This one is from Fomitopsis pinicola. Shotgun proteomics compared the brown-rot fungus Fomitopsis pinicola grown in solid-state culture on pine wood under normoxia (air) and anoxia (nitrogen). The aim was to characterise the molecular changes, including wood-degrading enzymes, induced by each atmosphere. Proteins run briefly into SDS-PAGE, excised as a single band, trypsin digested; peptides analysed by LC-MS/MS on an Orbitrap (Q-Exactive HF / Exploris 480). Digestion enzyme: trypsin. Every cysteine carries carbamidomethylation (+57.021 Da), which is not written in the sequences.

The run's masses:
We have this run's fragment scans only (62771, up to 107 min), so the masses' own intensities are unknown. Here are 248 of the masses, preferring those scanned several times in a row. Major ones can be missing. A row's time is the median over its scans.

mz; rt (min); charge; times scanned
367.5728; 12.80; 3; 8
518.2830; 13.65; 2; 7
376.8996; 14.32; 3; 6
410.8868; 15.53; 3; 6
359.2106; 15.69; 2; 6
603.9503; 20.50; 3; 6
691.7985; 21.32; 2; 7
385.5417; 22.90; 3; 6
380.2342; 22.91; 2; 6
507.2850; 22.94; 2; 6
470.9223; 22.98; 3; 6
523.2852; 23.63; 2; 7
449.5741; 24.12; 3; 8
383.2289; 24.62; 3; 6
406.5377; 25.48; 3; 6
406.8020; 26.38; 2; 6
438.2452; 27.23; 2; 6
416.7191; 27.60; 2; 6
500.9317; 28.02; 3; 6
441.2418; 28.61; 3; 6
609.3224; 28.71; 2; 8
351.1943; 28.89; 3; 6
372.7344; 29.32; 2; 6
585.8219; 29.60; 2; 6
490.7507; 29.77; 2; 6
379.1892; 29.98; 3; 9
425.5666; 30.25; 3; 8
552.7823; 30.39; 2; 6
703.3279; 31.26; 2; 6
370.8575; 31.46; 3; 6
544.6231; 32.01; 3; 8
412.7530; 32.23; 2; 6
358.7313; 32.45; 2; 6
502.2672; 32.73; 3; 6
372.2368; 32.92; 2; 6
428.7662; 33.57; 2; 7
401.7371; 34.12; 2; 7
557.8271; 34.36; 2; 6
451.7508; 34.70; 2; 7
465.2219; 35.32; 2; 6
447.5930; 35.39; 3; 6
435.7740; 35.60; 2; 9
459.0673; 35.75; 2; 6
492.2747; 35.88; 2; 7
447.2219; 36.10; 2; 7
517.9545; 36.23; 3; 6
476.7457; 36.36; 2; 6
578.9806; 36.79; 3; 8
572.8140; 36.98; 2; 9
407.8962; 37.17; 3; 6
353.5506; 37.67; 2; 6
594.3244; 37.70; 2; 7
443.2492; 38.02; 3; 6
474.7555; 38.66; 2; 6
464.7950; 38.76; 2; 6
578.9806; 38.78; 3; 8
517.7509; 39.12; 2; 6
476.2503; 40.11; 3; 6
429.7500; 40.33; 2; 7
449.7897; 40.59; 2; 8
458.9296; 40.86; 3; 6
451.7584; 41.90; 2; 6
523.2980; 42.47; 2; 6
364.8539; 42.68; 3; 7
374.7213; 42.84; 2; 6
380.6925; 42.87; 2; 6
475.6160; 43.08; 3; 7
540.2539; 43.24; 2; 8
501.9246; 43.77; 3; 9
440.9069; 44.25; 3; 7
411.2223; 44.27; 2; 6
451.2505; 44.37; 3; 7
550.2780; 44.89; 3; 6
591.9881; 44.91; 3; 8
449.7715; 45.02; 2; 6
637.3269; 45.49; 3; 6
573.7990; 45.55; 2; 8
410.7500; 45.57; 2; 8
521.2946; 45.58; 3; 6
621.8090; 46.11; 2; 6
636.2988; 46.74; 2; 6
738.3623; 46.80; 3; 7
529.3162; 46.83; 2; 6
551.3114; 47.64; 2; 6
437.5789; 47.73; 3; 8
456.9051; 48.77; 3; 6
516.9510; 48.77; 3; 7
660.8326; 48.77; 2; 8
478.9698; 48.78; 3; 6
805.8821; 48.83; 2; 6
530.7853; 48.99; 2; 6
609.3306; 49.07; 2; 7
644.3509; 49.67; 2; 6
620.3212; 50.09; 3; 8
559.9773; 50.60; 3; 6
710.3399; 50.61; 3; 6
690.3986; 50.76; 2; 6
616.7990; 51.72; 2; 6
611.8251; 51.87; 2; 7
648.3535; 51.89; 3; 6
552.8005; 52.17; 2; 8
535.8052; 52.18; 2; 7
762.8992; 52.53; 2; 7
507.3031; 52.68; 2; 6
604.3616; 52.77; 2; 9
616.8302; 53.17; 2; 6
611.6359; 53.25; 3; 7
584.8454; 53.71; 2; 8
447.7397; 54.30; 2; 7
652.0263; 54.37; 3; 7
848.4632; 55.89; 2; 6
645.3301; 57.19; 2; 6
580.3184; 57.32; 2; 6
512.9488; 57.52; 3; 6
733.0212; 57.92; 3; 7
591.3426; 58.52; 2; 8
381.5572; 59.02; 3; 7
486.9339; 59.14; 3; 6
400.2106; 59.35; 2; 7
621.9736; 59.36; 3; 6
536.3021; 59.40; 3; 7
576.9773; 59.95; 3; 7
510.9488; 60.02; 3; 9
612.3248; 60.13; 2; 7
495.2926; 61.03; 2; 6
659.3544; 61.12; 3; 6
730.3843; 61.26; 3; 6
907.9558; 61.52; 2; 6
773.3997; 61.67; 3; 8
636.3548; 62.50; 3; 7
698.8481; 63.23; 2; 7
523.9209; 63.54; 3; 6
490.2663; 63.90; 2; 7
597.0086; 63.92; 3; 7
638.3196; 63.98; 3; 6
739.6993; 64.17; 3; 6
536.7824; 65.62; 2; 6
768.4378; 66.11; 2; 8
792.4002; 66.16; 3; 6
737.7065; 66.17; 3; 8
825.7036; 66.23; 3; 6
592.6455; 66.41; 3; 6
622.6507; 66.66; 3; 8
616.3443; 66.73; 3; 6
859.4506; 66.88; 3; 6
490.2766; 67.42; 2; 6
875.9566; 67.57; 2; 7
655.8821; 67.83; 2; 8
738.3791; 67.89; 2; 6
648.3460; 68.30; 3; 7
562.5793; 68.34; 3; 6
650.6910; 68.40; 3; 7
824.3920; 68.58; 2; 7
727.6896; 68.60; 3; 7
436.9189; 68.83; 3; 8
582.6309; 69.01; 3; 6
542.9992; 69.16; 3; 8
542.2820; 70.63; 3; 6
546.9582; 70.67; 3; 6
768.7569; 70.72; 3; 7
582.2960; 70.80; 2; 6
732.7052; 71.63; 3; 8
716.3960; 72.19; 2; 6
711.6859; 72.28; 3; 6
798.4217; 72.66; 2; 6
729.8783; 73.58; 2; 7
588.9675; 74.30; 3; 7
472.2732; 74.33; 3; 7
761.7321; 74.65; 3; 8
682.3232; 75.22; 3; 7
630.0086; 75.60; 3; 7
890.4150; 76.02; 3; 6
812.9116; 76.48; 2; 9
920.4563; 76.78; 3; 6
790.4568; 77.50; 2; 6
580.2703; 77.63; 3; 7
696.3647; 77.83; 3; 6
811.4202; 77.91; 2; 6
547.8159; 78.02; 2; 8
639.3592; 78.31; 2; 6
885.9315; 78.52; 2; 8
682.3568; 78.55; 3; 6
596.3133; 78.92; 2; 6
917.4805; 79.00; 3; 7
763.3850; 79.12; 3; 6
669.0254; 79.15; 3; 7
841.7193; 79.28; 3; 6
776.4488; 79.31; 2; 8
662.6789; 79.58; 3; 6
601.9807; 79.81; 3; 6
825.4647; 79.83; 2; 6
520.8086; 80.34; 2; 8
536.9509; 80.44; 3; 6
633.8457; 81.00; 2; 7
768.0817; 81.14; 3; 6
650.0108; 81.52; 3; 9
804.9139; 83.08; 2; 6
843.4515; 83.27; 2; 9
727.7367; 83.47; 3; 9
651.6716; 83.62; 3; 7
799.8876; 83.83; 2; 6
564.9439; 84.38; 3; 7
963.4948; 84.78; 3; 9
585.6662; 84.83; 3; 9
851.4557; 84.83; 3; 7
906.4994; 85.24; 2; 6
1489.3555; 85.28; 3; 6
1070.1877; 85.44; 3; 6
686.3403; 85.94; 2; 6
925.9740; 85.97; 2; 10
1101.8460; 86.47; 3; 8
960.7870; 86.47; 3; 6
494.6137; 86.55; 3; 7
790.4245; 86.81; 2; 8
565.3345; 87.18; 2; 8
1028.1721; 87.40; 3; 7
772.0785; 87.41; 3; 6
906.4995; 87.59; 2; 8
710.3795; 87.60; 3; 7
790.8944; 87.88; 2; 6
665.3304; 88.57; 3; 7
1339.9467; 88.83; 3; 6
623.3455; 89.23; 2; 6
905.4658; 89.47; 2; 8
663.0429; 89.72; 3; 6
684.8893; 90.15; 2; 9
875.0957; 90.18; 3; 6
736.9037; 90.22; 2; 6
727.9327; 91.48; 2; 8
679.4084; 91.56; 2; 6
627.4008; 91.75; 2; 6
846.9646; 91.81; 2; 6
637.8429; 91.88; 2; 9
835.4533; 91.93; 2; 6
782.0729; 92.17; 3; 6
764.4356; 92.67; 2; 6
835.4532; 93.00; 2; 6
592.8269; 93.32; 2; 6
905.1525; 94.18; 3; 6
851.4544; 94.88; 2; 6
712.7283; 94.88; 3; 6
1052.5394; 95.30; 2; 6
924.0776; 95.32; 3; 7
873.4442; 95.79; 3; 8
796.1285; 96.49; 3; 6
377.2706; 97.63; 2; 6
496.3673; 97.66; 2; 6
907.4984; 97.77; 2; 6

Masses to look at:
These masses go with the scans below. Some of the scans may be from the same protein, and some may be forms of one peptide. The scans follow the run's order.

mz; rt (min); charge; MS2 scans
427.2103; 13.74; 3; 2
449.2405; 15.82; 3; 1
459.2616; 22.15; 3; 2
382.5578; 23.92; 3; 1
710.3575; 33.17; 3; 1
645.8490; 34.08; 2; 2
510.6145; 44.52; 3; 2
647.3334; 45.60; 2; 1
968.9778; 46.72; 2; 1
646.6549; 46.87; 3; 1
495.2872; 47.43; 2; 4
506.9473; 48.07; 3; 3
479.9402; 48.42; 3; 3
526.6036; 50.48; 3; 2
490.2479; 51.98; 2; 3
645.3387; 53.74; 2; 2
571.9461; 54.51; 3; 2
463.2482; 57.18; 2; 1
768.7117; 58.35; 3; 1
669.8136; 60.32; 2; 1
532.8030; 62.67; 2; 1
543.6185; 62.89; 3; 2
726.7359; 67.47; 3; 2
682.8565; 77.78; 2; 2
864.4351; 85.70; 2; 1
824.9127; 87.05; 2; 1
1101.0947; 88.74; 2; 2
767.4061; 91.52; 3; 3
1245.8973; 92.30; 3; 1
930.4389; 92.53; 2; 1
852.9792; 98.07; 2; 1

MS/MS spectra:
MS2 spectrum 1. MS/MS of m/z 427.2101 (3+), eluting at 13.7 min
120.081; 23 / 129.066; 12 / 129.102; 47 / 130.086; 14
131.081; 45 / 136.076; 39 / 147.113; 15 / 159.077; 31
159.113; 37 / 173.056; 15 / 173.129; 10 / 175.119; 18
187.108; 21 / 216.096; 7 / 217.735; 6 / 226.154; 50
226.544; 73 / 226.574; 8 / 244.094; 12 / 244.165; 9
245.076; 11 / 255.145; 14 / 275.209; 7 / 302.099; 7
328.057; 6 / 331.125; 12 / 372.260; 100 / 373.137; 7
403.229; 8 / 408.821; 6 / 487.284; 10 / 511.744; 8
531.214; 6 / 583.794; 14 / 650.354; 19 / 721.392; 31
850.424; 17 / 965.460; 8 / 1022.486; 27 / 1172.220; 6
Fragment matches: 147.11 (y1), 275.21 (y2), 372.26 (y3), 487.28 (y4), 650.35 (y5), 721.39 (y6), 965.46 (y8), 1022.49 (y9), 511.74 (y9++), 187.11 (b2), 129.10 (y1-H2O), 130.09 (y1-NH3), 159.11 (a2), 129.07 (internal-AG), 131.08 (internal-SA-CO), 159.08 (internal-SA), 173.06 (internal-GD), 226.15 (internal-PK), 244.09 (internal-AGD), 245.08 (internal-DE), 302.10 (internal-GDE), 331.13 (internal-SAGD), 373.14 (internal-AGDE), 136.08 (immonium Y)
Peptide: VSAGDEAYDPKK, probability 0.99
Source protein: NAD-binding protein (FOMPIDRAFT_162620, S8F2T9, Fomitopsis schrenkii)

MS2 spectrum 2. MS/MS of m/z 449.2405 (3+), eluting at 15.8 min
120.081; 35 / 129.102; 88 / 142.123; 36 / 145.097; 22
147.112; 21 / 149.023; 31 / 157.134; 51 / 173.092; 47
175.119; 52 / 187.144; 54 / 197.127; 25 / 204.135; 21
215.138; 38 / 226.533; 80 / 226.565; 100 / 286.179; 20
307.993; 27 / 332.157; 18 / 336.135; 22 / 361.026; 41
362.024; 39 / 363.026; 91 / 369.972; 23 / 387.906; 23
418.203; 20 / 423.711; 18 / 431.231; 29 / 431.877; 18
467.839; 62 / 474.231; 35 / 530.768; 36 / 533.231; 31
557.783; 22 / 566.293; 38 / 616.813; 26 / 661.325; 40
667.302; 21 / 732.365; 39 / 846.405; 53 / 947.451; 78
Fragment matches: 175.12 (y1), 418.20 (y3), 533.23 (y4), 661.33 (y5), 732.37 (y6), 846.41 (y7), 423.71 (y7++), 947.45 (y8), 474.23 (y8++), 530.77 (y9++), 566.29 (y10++), 616.81 (y11++), 215.14 (b2), 286.18 (b3), 557.78 (y10-NH3++), 197.13 (b2-H2O), 187.14 (a2)
Peptide: ITALTNAKDNER, probability 0.99
Source protein: Structural maintenance of chromosomes protein (FOMPIDRAFT_1037945, S8DX93, Fomitopsis schrenkii)

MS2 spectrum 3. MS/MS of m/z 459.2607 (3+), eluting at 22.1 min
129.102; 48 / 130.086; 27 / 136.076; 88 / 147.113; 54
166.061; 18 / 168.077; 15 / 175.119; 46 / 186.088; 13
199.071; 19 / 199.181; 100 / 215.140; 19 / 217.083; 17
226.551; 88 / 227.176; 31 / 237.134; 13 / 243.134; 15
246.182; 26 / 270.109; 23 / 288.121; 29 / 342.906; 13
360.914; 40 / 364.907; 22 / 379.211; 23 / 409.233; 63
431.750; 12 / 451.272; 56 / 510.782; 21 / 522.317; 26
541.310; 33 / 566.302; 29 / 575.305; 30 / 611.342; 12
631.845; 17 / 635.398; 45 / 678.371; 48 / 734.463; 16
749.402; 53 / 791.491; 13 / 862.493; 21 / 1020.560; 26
Fragment matches: 147.11 (y1), 246.18 (y2), 541.31 (y5), 678.37 (y6), 749.40 (y7), 862.49 (y8), 431.75 (y8++), 1020.56 (y10), 510.78 (y10++), 575.31 (y11++), 631.85 (y12++), 227.18 (b2), 129.10 (y1-H2O), 130.09 (y1-NH3), 566.30 (y11-H2O++), 409.23 (b8-H2O++), 199.18 (a2), 199.07 (internal-ES-H2O), 215.14 (internal-LE-CO), 217.08 (internal-ES), 237.13 (internal-HV), 243.13 (internal-LE), 270.11 (internal-ESA-H2O), 288.12 (internal-ESA), 379.21 (internal-LAHG)
Peptide: ILESALAHGTHVK, probability 0.99
Source protein: NAD-binding protein (FOMPIDRAFT_162620, S8F2T9, Fomitopsis schrenkii)

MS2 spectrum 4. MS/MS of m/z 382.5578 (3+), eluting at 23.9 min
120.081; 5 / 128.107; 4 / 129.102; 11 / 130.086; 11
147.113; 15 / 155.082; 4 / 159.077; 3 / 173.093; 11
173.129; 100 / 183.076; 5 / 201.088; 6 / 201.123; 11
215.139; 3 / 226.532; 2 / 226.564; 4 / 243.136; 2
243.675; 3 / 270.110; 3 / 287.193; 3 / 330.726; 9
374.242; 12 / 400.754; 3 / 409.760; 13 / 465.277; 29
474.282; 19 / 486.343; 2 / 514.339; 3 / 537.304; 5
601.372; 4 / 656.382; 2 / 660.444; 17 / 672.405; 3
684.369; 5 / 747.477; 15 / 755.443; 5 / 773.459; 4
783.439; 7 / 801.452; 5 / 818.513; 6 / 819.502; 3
Fragment matches: nothing assigned
Peptide: no confident match

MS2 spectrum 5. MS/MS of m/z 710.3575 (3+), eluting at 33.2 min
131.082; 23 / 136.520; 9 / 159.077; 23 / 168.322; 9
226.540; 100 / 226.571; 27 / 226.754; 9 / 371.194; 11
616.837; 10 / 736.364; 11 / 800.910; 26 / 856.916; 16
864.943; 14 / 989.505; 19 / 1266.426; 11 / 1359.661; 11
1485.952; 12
Fragment matches: 989.51 (y9), 1359.66 (y12), 800.91 (y14++), 864.94 (y15++), 159.08 (b2), 131.08 (a2), 371.19 (internal-LEQ)
Peptide: SALEQLQNQQAEDNRGISK, probability 0.90
Source protein: Structural maintenance of chromosomes protein (FOMPIDRAFT_1037945, S8DX93, Fomitopsis schrenkii)

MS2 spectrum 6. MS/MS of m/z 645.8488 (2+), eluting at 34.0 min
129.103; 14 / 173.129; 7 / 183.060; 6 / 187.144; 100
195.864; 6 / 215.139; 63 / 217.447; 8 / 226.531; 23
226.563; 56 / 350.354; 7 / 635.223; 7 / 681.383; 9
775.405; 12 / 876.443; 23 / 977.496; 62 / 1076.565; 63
Fragment matches: 775.41 (y6), 876.44 (y7), 977.50 (y8), 1076.57 (y9), 215.14 (b2), 187.14 (a2)
Peptide: TIVTTEQEITR, probability 0.90
Source protein: Structural maintenance of chromosomes protein (FOMPIDRAFT_1037945, S8DX93, Fomitopsis schrenkii)

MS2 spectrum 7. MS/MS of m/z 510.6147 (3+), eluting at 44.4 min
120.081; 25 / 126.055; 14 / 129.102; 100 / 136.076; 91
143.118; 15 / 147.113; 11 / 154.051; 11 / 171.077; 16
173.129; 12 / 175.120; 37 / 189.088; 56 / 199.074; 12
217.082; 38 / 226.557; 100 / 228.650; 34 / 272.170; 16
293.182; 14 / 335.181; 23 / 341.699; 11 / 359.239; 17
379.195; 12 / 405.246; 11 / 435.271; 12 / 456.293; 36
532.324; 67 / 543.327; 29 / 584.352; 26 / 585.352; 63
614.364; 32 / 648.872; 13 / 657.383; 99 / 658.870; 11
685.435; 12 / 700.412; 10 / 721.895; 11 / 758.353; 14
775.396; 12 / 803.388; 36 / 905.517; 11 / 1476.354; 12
Fragment matches: 175.12 (y1), 359.24 (y3), 456.29 (y4), 228.65 (y4++), 543.33 (y5), 272.17 (y5++), 614.36 (y6), 657.38 (y12++), 721.90 (y13++), 217.08 (b2), 803.39 (b7), 648.87 (y12-NH3++), 199.07 (b2-H2O), 189.09 (a2), 775.40 (a7)
Peptide: SESLRTELASPLAR, probability 0.99
Source protein: Structural maintenance of chromosomes protein (FOMPIDRAFT_1037945, S8DX93, Fomitopsis schrenkii)

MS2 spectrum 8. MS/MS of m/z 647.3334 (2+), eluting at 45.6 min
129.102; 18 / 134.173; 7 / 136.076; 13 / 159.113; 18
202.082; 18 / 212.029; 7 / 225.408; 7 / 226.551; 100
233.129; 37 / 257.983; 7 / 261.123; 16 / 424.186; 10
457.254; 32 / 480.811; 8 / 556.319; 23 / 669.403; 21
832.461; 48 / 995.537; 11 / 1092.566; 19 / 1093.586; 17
Fragment matches: 457.25 (y4), 556.32 (y5), 669.40 (y6), 832.46 (y7), 995.54 (y8), 1092.57 (y9), 202.08 (b2), 233.13 (internal-PY-CO), 261.12 (internal-PY), 424.19 (internal-PYY), 136.08 (immonium Y)
Peptide: SNPYYIVPQGR, probability 0.99
Source protein: Structural maintenance of chromosomes protein (FOMPIDRAFT_1037945, S8DX93, Fomitopsis schrenkii)

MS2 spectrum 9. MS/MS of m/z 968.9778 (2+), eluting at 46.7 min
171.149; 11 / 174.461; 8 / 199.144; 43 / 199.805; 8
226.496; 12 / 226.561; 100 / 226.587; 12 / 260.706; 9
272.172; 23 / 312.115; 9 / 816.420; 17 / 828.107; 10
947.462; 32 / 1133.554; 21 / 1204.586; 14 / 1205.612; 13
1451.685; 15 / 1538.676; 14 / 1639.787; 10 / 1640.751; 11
Fragment matches: 272.17 (y2), 816.42 (y7), 947.46 (y8), 1133.55 (y10), 1204.59 (y11), 1451.69 (y13), 1538.68 (y14), 199.14 (b2), 171.15 (a2)
Peptide: VVVTSSCASVMTVQSEPR, probability 0.90
Source protein: NAD-binding protein (FOMPIDRAFT_162620, S8F2T9, Fomitopsis schrenkii)

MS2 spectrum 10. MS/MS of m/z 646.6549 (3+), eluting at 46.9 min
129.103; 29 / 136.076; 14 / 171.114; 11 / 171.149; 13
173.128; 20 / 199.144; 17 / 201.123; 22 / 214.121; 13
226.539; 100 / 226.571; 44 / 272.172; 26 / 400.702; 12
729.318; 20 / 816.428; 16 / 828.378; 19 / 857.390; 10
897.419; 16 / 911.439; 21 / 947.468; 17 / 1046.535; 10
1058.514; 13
Fragment matches: 272.17 (y2), 816.43 (y7), 947.47 (y8), 1046.54 (y9), 199.14 (b2), 171.15 (a2)
Peptide: VVVTSSCASVMTVQSEPR picked at isotope +1, probability 0.90
Source protein: NAD-binding protein (FOMPIDRAFT_162620, S8F2T9, Fomitopsis schrenkii)

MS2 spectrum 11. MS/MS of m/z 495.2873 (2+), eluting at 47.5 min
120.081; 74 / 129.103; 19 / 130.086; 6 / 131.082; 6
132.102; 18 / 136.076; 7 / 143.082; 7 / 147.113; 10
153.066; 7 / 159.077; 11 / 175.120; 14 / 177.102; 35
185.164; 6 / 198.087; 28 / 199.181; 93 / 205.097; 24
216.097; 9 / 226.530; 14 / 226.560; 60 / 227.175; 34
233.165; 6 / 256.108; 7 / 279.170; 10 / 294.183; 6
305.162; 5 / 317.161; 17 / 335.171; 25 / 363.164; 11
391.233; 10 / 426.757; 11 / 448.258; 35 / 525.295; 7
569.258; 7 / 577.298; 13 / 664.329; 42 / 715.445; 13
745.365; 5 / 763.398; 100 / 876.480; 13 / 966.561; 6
Fragment matches: 147.11 (y1), 294.18 (y2), 391.23 (y3), 448.26 (y4), 577.30 (y5), 664.33 (y6), 763.40 (y7), 876.48 (y8), 227.18 (b2), 129.10 (y1-H2O), 130.09 (y1-NH3), 199.18 (a2), 120.08 (immonium F)
Peptide: IIVSEGPFK, probability 0.99
Source protein: NAD-binding protein (FOMPIDRAFT_162620, S8F2T9, Fomitopsis schrenkii)

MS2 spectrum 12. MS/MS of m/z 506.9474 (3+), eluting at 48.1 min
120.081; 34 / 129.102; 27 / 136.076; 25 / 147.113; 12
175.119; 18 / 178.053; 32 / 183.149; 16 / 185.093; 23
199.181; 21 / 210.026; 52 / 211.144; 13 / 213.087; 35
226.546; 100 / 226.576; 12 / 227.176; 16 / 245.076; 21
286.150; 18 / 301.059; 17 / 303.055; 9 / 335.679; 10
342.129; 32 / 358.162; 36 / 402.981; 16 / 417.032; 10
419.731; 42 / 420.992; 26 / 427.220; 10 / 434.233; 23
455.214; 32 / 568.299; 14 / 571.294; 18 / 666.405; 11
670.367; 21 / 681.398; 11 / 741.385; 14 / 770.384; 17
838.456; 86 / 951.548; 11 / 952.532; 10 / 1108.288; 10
Fragment matches: 175.12 (y1), 434.23 (y4), 571.29 (y5), 286.15 (y5++), 670.37 (y6), 335.68 (y6++), 838.46 (y8), 419.73 (y8++), 951.55 (y9), 213.09 (b2), 342.13 (b3), 455.21 (b4), 568.30 (b5), 185.09 (a2), 427.22 (a4), 358.16 (internal-DEL)
Peptide: PDELIIPAVHGTTR, probability 0.99
Source protein: NAD-binding protein (FOMPIDRAFT_162620, S8F2T9, Fomitopsis schrenkii)

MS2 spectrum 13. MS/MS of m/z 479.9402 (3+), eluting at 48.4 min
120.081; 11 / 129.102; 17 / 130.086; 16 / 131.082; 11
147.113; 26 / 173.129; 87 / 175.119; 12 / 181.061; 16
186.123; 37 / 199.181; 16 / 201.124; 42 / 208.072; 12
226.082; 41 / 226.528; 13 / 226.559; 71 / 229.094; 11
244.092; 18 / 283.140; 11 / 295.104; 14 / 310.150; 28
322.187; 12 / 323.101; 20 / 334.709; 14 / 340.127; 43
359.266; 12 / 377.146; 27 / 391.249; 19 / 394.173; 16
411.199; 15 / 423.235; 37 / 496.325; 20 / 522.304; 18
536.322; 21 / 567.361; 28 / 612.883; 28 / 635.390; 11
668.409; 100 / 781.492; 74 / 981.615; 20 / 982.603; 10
Fragment matches: nothing assigned
Peptide: unidentified

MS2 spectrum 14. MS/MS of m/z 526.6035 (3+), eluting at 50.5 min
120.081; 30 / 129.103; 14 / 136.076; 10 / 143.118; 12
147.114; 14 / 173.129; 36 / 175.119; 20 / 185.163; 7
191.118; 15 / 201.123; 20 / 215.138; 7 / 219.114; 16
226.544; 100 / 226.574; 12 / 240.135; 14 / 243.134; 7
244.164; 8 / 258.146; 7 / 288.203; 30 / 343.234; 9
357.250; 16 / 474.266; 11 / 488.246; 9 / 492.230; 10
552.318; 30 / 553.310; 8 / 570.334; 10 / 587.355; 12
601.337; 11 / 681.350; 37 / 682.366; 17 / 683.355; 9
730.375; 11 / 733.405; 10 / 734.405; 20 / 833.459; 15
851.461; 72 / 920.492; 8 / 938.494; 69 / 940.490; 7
Fragment matches: 175.12 (y1), 288.20 (y2), 474.27 (y4), 587.36 (y5), 488.25 (b4), 601.34 (b5), 730.38 (b6), 570.33 (y5-NH3)
Peptide: TRTELECTIADLR, probability 0.90
Source protein: Structural maintenance of chromosomes protein (FOMPIDRAFT_1037945, S8DX93, Fomitopsis schrenkii)
Another precursor seems to contribute: LSGLEYTIR, 2+, precursor 526.29. Ions: 201.12 (b2), 258.15 (b3), 552.32 (y4), 851.46 (y7), 938.49 (y8)

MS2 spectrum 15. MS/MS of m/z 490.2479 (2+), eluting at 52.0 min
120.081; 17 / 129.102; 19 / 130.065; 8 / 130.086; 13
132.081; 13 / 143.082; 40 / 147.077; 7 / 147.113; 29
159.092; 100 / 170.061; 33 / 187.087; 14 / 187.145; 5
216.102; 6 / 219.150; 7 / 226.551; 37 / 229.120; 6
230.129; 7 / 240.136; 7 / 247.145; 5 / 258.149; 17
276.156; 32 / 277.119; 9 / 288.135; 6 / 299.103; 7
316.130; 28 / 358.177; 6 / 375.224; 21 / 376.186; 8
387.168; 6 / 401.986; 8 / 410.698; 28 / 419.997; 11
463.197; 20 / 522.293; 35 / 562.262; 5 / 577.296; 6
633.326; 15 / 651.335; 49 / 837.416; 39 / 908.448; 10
Fragment matches: 147.11 (y1), 276.16 (y2), 375.22 (y3), 522.29 (y4), 651.34 (y5), 837.42 (y6), 908.45 (y7), 143.08 (b2), 129.10 (y1-H2O), 130.09 (y1-NH3), 633.33 (y5-H2O), 410.70 (y6-NH3++), 219.15 (internal-FV-CO), 229.12 (internal-VE), 247.15 (internal-FV), 277.12 (internal-EF), 288.14 (internal-WE-CO), 316.13 (internal-WE), 358.18 (internal-EFV-H2O), 376.19 (internal-EFV), 387.17 (internal-AWE), 463.20 (internal-WEF), 120.08 (immonium F), 159.09 (immonium W)
Peptide: AAWEFVEK, probability 0.99
Source protein: NAD-binding protein (FOMPIDRAFT_162620, S8F2T9, Fomitopsis schrenkii)

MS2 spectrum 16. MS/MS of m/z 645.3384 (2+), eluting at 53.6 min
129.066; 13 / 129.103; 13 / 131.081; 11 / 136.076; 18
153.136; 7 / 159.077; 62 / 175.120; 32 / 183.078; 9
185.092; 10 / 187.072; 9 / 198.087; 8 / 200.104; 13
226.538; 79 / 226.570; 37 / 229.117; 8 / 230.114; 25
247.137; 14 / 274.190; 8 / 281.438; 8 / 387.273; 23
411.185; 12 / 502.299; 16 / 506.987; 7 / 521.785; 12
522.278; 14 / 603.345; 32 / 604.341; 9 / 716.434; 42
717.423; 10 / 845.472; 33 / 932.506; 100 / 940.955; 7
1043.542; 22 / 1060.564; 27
Fragment matches: 175.12 (y1), 274.19 (y2), 387.27 (y3), 502.30 (y4), 603.35 (y5), 716.43 (y6), 845.47 (y7), 932.51 (y8), 1060.56 (y9), 159.08 (b2), 230.11 (b3), 1043.54 (y9-NH3), 521.79 (y9-H2O++), 522.28 (y9-NH3++), 131.08 (a2), 129.07 (internal-GA), 200.10 (internal-AQ), 229.12 (internal-DL)
Peptide: TGAQSELTDLVR, probability 0.99
Source protein: Structural maintenance of chromosomes protein (FOMPIDRAFT_1037945, S8DX93, Fomitopsis schrenkii)

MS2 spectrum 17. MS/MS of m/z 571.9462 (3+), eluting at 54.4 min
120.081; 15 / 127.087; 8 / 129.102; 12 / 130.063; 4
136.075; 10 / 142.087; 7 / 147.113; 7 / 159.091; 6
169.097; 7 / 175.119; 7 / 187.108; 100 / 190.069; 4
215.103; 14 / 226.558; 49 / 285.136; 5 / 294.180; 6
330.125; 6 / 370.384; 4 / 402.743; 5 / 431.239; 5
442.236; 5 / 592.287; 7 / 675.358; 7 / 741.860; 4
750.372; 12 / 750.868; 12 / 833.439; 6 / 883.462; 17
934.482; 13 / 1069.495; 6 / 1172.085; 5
Fragment matches: 147.11 (y1), 294.18 (y2), 431.24 (y3), 675.36 (y5), 833.44 (y7), 934.48 (y8), 750.37 (y13++), 215.10 (b2), 330.13 (b3), 129.10 (y1-H2O), 592.29 (y10-NH3++), 741.86 (y13-NH3++), 187.11 (a2), 285.14 (internal-FH), 120.08 (immonium F), 750.87 (y13++ isotope)
Peptide: DVDAIEHTASPFHFK, probability 0.99
Source protein: NAD-binding protein (FOMPIDRAFT_162620, S8F2T9, Fomitopsis schrenkii)

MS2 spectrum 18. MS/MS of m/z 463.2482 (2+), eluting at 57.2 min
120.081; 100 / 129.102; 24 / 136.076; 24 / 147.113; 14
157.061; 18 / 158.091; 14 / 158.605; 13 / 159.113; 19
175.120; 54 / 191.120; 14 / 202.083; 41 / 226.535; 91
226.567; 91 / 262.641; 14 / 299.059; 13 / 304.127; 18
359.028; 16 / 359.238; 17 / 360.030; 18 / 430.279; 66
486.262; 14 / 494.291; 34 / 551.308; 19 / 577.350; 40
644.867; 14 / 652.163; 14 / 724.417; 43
Fragment matches: 175.12 (y1), 359.24 (y3), 430.28 (y4), 577.35 (y5), 724.42 (y6), 202.08 (b2), 158.09 (y1-NH3), 120.08 (immonium F)
Peptide: SNFFAAIR, probability 0.99
Source protein: Structural maintenance of chromosomes protein (FOMPIDRAFT_1037945, S8DX93, Fomitopsis schrenkii)

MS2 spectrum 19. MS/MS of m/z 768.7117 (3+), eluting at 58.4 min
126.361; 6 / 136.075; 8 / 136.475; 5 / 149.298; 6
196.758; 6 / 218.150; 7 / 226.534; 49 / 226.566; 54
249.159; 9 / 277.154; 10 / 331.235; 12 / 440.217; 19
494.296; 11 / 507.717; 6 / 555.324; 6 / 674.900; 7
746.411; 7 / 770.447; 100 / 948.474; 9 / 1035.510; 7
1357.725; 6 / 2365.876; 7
Fragment matches: 746.41 (y6), 948.47 (y8), 1035.51 (y9)
Peptide: KIDALGEVEAGDASSDETLEVR, probability 0.60 or anything else, probability 0.40
Source protein: Structural maintenance of chromosomes protein (FOMPIDRAFT_1037945, S8DX93, Fomitopsis schrenkii), if the peptide is right

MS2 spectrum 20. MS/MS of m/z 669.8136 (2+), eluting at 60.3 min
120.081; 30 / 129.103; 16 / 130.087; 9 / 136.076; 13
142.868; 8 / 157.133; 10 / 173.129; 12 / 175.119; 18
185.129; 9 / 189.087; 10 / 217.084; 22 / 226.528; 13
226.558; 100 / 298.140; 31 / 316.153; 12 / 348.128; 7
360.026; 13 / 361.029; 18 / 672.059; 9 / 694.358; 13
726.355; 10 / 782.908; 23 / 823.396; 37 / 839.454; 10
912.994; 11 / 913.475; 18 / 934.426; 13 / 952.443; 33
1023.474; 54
Fragment matches: 175.12 (y1), 694.36 (y6), 823.40 (y7), 952.44 (y8), 1023.47 (y9), 217.08 (b2), 316.15 (b3), 934.43 (y8-H2O), 298.14 (b3-H2O), 189.09 (a2)
Peptide: DTVAEEMTSLSR, probability 0.99
Source protein: Structural maintenance of chromosomes protein (FOMPIDRAFT_1037945, S8DX93, Fomitopsis schrenkii)

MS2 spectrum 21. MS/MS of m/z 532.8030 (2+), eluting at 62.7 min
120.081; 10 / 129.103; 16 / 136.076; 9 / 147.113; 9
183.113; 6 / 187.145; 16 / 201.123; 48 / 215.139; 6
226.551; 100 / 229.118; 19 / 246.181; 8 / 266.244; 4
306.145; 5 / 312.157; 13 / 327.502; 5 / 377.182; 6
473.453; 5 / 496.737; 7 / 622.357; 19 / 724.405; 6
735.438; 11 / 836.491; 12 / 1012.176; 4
Fragment matches: 147.11 (y1), 246.18 (y2), 622.36 (y6), 735.44 (y7), 836.49 (y8), 229.12 (b2), 129.10 (y1-H2O), 312.16 (b3-H2O), 201.12 (a2), 187.15 (internal-LT-CO), 215.14 (internal-LT), 306.15 (internal-AAY), 377.18 (internal-AAAY), 136.08 (immonium Y)
Peptide: DLTIAAAYVK, probability 0.99
Source protein: Structural maintenance of chromosomes protein (FOMPIDRAFT_1037945, S8DX93, Fomitopsis schrenkii)

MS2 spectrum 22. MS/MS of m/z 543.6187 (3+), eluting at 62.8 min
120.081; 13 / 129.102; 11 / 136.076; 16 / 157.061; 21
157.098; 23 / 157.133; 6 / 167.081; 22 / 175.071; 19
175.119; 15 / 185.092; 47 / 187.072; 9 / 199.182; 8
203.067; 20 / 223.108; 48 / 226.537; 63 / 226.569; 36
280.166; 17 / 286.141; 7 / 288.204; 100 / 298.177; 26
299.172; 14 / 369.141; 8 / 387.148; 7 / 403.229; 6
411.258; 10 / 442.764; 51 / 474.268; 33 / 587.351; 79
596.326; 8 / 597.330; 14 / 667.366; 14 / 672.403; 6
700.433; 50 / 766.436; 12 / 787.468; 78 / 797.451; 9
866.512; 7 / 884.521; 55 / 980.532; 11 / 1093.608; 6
Fragment matches: 175.12 (y1), 288.20 (y2), 596.33 (y5), 667.37 (y6), 766.44 (y7), 980.53 (y9), 1093.61 (y10), 223.11 (a2), 286.14 (internal-GEV), 136.08 (immonium Y)
Peptide: SYGEVLDVVAHGNLR, probability 0.90
Source protein: RRM domain-containing protein (FOMPIDRAFT_1149593, S8DXU3, Fomitopsis schrenkii)
Another precursor seems to contribute: SDPSILADLR, 2+, precursor 543.79. Ions: 203.07 (b2), 403.23 (y3), 474.27 (y4), 587.35 (y5), 700.43 (y6), 787.47 (y7), 884.52 (y8)

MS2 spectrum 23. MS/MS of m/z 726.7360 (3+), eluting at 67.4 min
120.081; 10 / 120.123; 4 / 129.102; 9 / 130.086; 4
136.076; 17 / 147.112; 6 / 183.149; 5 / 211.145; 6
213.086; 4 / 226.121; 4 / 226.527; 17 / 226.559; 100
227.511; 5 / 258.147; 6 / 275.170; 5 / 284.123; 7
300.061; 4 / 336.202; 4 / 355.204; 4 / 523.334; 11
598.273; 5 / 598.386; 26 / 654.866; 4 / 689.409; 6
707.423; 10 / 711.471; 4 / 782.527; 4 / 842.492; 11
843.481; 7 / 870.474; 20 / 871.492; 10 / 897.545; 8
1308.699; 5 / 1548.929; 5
Fragment matches: 147.11 (y1), 275.17 (y2), 598.39 (y5), 711.47 (y6), 782.53 (y7), 897.55 (y8), 1308.70 (y12), 654.87 (y12++), 523.33 (b5), 707.42 (b7), 870.47 (b8), 129.10 (y1-H2O), 130.09 (y1-NH3), 258.15 (y2-NH3), 689.41 (b7-H2O), 284.12 (internal-PDA), 136.08 (immonium Y)
Peptide: LRPGVPSYPDAQDAIPLIQK, probability 0.90
Source protein: Structural maintenance of chromosomes protein (FOMPIDRAFT_1037945, S8DX93, Fomitopsis schrenkii)

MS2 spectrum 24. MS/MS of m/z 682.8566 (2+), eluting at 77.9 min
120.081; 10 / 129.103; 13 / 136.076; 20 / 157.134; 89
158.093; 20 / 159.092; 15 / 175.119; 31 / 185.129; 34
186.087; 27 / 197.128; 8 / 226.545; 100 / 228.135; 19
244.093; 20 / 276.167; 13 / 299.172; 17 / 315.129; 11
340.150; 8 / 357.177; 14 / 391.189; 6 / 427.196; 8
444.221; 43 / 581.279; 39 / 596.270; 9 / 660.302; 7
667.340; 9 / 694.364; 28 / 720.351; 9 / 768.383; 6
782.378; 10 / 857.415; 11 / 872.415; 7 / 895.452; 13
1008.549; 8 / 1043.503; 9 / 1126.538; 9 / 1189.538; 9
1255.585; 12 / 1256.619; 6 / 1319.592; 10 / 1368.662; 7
Fragment matches: 175.12 (y1), 276.17 (y2), 391.19 (y3), 667.34 (y5), 782.38 (y6), 895.45 (y7), 1008.55 (y8), 228.14 (b2), 357.18 (b3), 158.09 (y1-NH3), 340.15 (b3-NH3), 136.08 (immonium Y)
Peptide: INELLDYIDTR, probability 0.99
Source protein: Structural maintenance of chromosomes protein (FOMPIDRAFT_1037945, S8DX93, Fomitopsis schrenkii)

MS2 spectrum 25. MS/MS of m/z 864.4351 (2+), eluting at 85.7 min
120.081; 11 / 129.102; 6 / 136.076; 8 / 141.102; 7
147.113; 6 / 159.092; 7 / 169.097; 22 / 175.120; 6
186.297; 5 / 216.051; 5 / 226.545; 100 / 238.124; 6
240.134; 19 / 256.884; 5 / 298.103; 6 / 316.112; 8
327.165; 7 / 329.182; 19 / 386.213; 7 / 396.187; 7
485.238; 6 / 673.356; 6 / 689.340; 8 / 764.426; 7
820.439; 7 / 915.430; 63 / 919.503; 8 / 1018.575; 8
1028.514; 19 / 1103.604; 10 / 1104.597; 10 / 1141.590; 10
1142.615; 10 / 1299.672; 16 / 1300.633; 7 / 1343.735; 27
Fragment matches: 175.12 (y1), 689.34 (y5), 915.43 (y7), 1028.51 (y8), 1141.59 (y9), 1299.67 (y11), 316.11 (b3), 485.24 (y4-H2O), 298.10 (b3-H2O), 159.09 (immonium W)
Peptide: EADLGTLLPEWEAQR, probability 0.99
Source protein: Structural maintenance of chromosomes protein (FOMPIDRAFT_1037945, S8DX93, Fomitopsis schrenkii)

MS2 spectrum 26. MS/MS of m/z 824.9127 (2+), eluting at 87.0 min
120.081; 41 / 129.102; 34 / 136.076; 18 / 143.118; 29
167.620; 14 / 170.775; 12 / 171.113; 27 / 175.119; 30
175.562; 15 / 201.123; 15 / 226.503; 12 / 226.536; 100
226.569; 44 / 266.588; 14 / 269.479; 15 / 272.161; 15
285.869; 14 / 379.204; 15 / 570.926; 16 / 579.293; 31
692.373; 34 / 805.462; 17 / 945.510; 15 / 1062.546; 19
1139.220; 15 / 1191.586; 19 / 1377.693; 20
Fragment matches: 175.12 (y1), 379.20 (y3), 579.29 (y5), 692.37 (y6), 805.46 (y7), 1062.55 (y9), 1191.59 (y10), 171.11 (b2), 272.16 (b3), 143.12 (a2), 120.08 (immonium F)
Peptide: GLTGEEEQLIEAFGR, probability 0.99
Source protein: Structural maintenance of chromosomes protein (FOMPIDRAFT_1037945, S8DX93, Fomitopsis schrenkii)

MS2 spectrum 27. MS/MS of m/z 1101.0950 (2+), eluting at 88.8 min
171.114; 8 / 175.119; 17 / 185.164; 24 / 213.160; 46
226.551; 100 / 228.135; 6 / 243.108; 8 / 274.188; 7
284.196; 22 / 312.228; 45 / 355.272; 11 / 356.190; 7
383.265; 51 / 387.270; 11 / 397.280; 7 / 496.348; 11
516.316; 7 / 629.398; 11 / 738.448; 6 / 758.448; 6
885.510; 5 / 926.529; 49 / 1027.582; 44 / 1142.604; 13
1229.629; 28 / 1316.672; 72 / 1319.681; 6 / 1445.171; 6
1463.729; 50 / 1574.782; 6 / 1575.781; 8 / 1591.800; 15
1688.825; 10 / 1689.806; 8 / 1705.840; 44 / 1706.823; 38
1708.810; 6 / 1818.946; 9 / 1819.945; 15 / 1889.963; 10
Fragment matches: 175.12 (y1), 1705.84 (y15), 1889.96 (y17), 213.16 (b2), 312.23 (b3), 496.35 (b5), 1688.83 (y15-NH3), 185.16 (a2), 284.20 (internal-VLA), 383.27 (internal-VVLA)
Peptide: LVVLAVANTM[+15.9949]DLPERVMTGR, probability 0.40 or LVVLAVANTMDLPERVM[+15.9949]TGR, probability 0.20 or anything else, probability 0.40
Source protein: Origin recognition complex subunit 1 (DAEQUDRAFT_689107, A0A165R8N1, Daedalea quercina), if the peptide is right

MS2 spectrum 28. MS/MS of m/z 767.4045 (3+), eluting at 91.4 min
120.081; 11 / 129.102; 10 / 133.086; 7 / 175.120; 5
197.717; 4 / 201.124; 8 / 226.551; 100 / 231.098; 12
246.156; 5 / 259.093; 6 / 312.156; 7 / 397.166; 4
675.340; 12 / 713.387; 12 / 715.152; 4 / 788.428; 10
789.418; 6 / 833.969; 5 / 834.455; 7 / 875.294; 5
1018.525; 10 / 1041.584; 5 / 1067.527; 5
Fragment matches: 175.12 (y1), 246.16 (y2), 675.34 (y6), 788.43 (y7), 1018.53 (y9), 713.39 (b7)
Peptide: VAKLEGDIVDLETEISNLDAR, probability 0.90
Source protein: Structural maintenance of chromosomes protein (FOMPIDRAFT_1037945, S8DX93, Fomitopsis schrenkii)

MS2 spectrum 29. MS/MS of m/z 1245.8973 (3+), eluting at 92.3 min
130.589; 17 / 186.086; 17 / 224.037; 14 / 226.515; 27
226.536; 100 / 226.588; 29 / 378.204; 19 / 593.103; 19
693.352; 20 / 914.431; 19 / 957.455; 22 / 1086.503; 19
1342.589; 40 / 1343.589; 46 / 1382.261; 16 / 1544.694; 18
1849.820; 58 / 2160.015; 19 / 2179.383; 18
Fragment matches: nothing assigned
Peptide: unidentified

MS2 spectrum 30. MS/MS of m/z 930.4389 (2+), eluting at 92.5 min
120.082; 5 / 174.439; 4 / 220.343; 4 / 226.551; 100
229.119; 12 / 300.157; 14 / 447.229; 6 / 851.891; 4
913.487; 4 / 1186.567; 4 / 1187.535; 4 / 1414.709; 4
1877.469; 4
Fragment matches: 229.12 (b2), 300.16 (b3), 447.23 (b4), 120.08 (immonium F)
Peptide: DIAFVEYIDEGSATMAK, probability 0.60 or anything else, probability 0.40
Source protein: RRM domain-containing protein (FOMPIDRAFT_1149593, S8DXU3, Fomitopsis schrenkii), if the peptide is right

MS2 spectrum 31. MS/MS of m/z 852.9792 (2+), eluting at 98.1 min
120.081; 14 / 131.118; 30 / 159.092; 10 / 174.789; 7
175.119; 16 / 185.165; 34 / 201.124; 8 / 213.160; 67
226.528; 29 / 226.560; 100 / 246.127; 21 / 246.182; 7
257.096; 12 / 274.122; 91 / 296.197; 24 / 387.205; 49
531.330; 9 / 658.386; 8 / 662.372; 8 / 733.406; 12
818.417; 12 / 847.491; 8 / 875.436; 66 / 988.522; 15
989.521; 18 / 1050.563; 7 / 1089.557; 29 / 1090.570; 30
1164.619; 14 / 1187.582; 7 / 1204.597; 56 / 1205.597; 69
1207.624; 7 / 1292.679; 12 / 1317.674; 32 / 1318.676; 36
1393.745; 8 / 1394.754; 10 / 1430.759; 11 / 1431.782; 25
Fragment matches: 246.18 (y2), 531.33 (y4), 662.37 (y5), 733.41 (y6), 1164.62 (y10), 1292.68 (y12), 1393.75 (y13), 213.16 (b2), 185.17 (a2), 120.08 (immonium F), 159.09 (immonium W), 1394.75 (y13 isotope)
Peptide: VLVTGANGFIAMWVVK, probability 0.99
Source protein: NAD-binding protein (FOMPIDRAFT_162620, S8F2T9, Fomitopsis schrenkii)

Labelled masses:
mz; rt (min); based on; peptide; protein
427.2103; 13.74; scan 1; VSAGDEAYDPKK; NAD-binding protein (S8F2T9)
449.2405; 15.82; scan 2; ITALTNAKDNER; Structural maintenance of chromosomes protein (S8DX93)
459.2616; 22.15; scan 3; ILESALAHGTHVK; NAD-binding protein (S8F2T9)
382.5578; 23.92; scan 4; unknown; -
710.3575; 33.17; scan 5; SALEQLQNQQAEDNRGISK; Structural maintenance of chromosomes protein (S8DX93)
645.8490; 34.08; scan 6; TIVTTEQEITR; Structural maintenance of chromosomes protein (S8DX93)
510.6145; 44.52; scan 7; SESLRTELASPLAR; Structural maintenance of chromosomes protein (S8DX93)
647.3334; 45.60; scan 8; SNPYYIVPQGR; Structural maintenance of chromosomes protein (S8DX93)
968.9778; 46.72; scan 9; VVVTSSCASVMTVQSEPR; NAD-binding protein (S8F2T9)
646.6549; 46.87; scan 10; VVVTSSCASVMTVQSEPR picked at isotope +1; NAD-binding protein (S8F2T9)
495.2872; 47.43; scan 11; IIVSEGPFK; NAD-binding protein (S8F2T9)
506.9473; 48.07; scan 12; PDELIIPAVHGTTR; NAD-binding protein (S8F2T9)
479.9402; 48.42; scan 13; unknown; -
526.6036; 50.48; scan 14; TRTELECTIADLR; Structural maintenance of chromosomes protein (S8DX93)
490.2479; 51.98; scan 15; AAWEFVEK; NAD-binding protein (S8F2T9)
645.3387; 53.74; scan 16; TGAQSELTDLVR; Structural maintenance of chromosomes protein (S8DX93)
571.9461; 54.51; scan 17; DVDAIEHTASPFHFK; NAD-binding protein (S8F2T9)
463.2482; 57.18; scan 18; SNFFAAIR; Structural maintenance of chromosomes protein (S8DX93)
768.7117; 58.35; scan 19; KIDALGEVEAGDASSDETLEVR (uncertain); Structural maintenance of chromosomes protein (S8DX93), if the peptide is right
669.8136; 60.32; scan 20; DTVAEEMTSLSR; Structural maintenance of chromosomes protein (S8DX93)
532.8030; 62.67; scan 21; DLTIAAAYVK; Structural maintenance of chromosomes protein (S8DX93)
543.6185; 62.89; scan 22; SYGEVLDVVAHGNLR; RRM domain-containing protein (S8DXU3)
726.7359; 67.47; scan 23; LRPGVPSYPDAQDAIPLIQK; Structural maintenance of chromosomes protein (S8DX93)
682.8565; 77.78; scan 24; INELLDYIDTR; Structural maintenance of chromosomes protein (S8DX93)
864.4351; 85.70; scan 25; EADLGTLLPEWEAQR; Structural maintenance of chromosomes protein (S8DX93)
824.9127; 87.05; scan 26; GLTGEEEQLIEAFGR; Structural maintenance of chromosomes protein (S8DX93)
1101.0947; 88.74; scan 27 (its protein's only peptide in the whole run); LVVLAVANTM[+15.9949]DLPERVMTGR (only a guess); Origin recognition complex subunit 1 (A0A165R8N1), if the peptide is right (rests on one peptide)
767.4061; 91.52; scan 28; VAKLEGDIVDLETEISNLDAR; Structural maintenance of chromosomes protein (S8DX93)
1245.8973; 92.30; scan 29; unknown; -
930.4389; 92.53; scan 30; DIAFVEYIDEGSATMAK (uncertain); RRM domain-containing protein (S8DXU3), if the peptide is right
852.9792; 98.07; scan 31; VLVTGANGFIAMWVVK; NAD-binding protein (S8F2T9)

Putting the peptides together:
- Scans 1, 3, 9, 10, 11, 12, 15, 17 and 31: 8 peptides of NAD-binding protein (FOMPIDRAFT_162620, S8F2T9, Fomitopsis schrenkii). These scans cover residues 9-24, 77-91, 95-121, 123-140, 178-185, 268-276 and 291-302 of its 342 residues.
- Scans 2, 5, 6, 7, 8, 14, 16, 18, 20, 21, 23, 24, 25, 26 and 28: 15 peptides of Structural maintenance of chromosomes protein (FOMPIDRAFT_1037945, S8DX93, Fomitopsis schrenkii). These scans cover residues 39-46, 134-156, 190-200, 290-314, 342-356, 586-605, 628-637, 695-705, 725-736, 745-794 and 896-914 of its 1204 residues. Scan 19 may belong here too.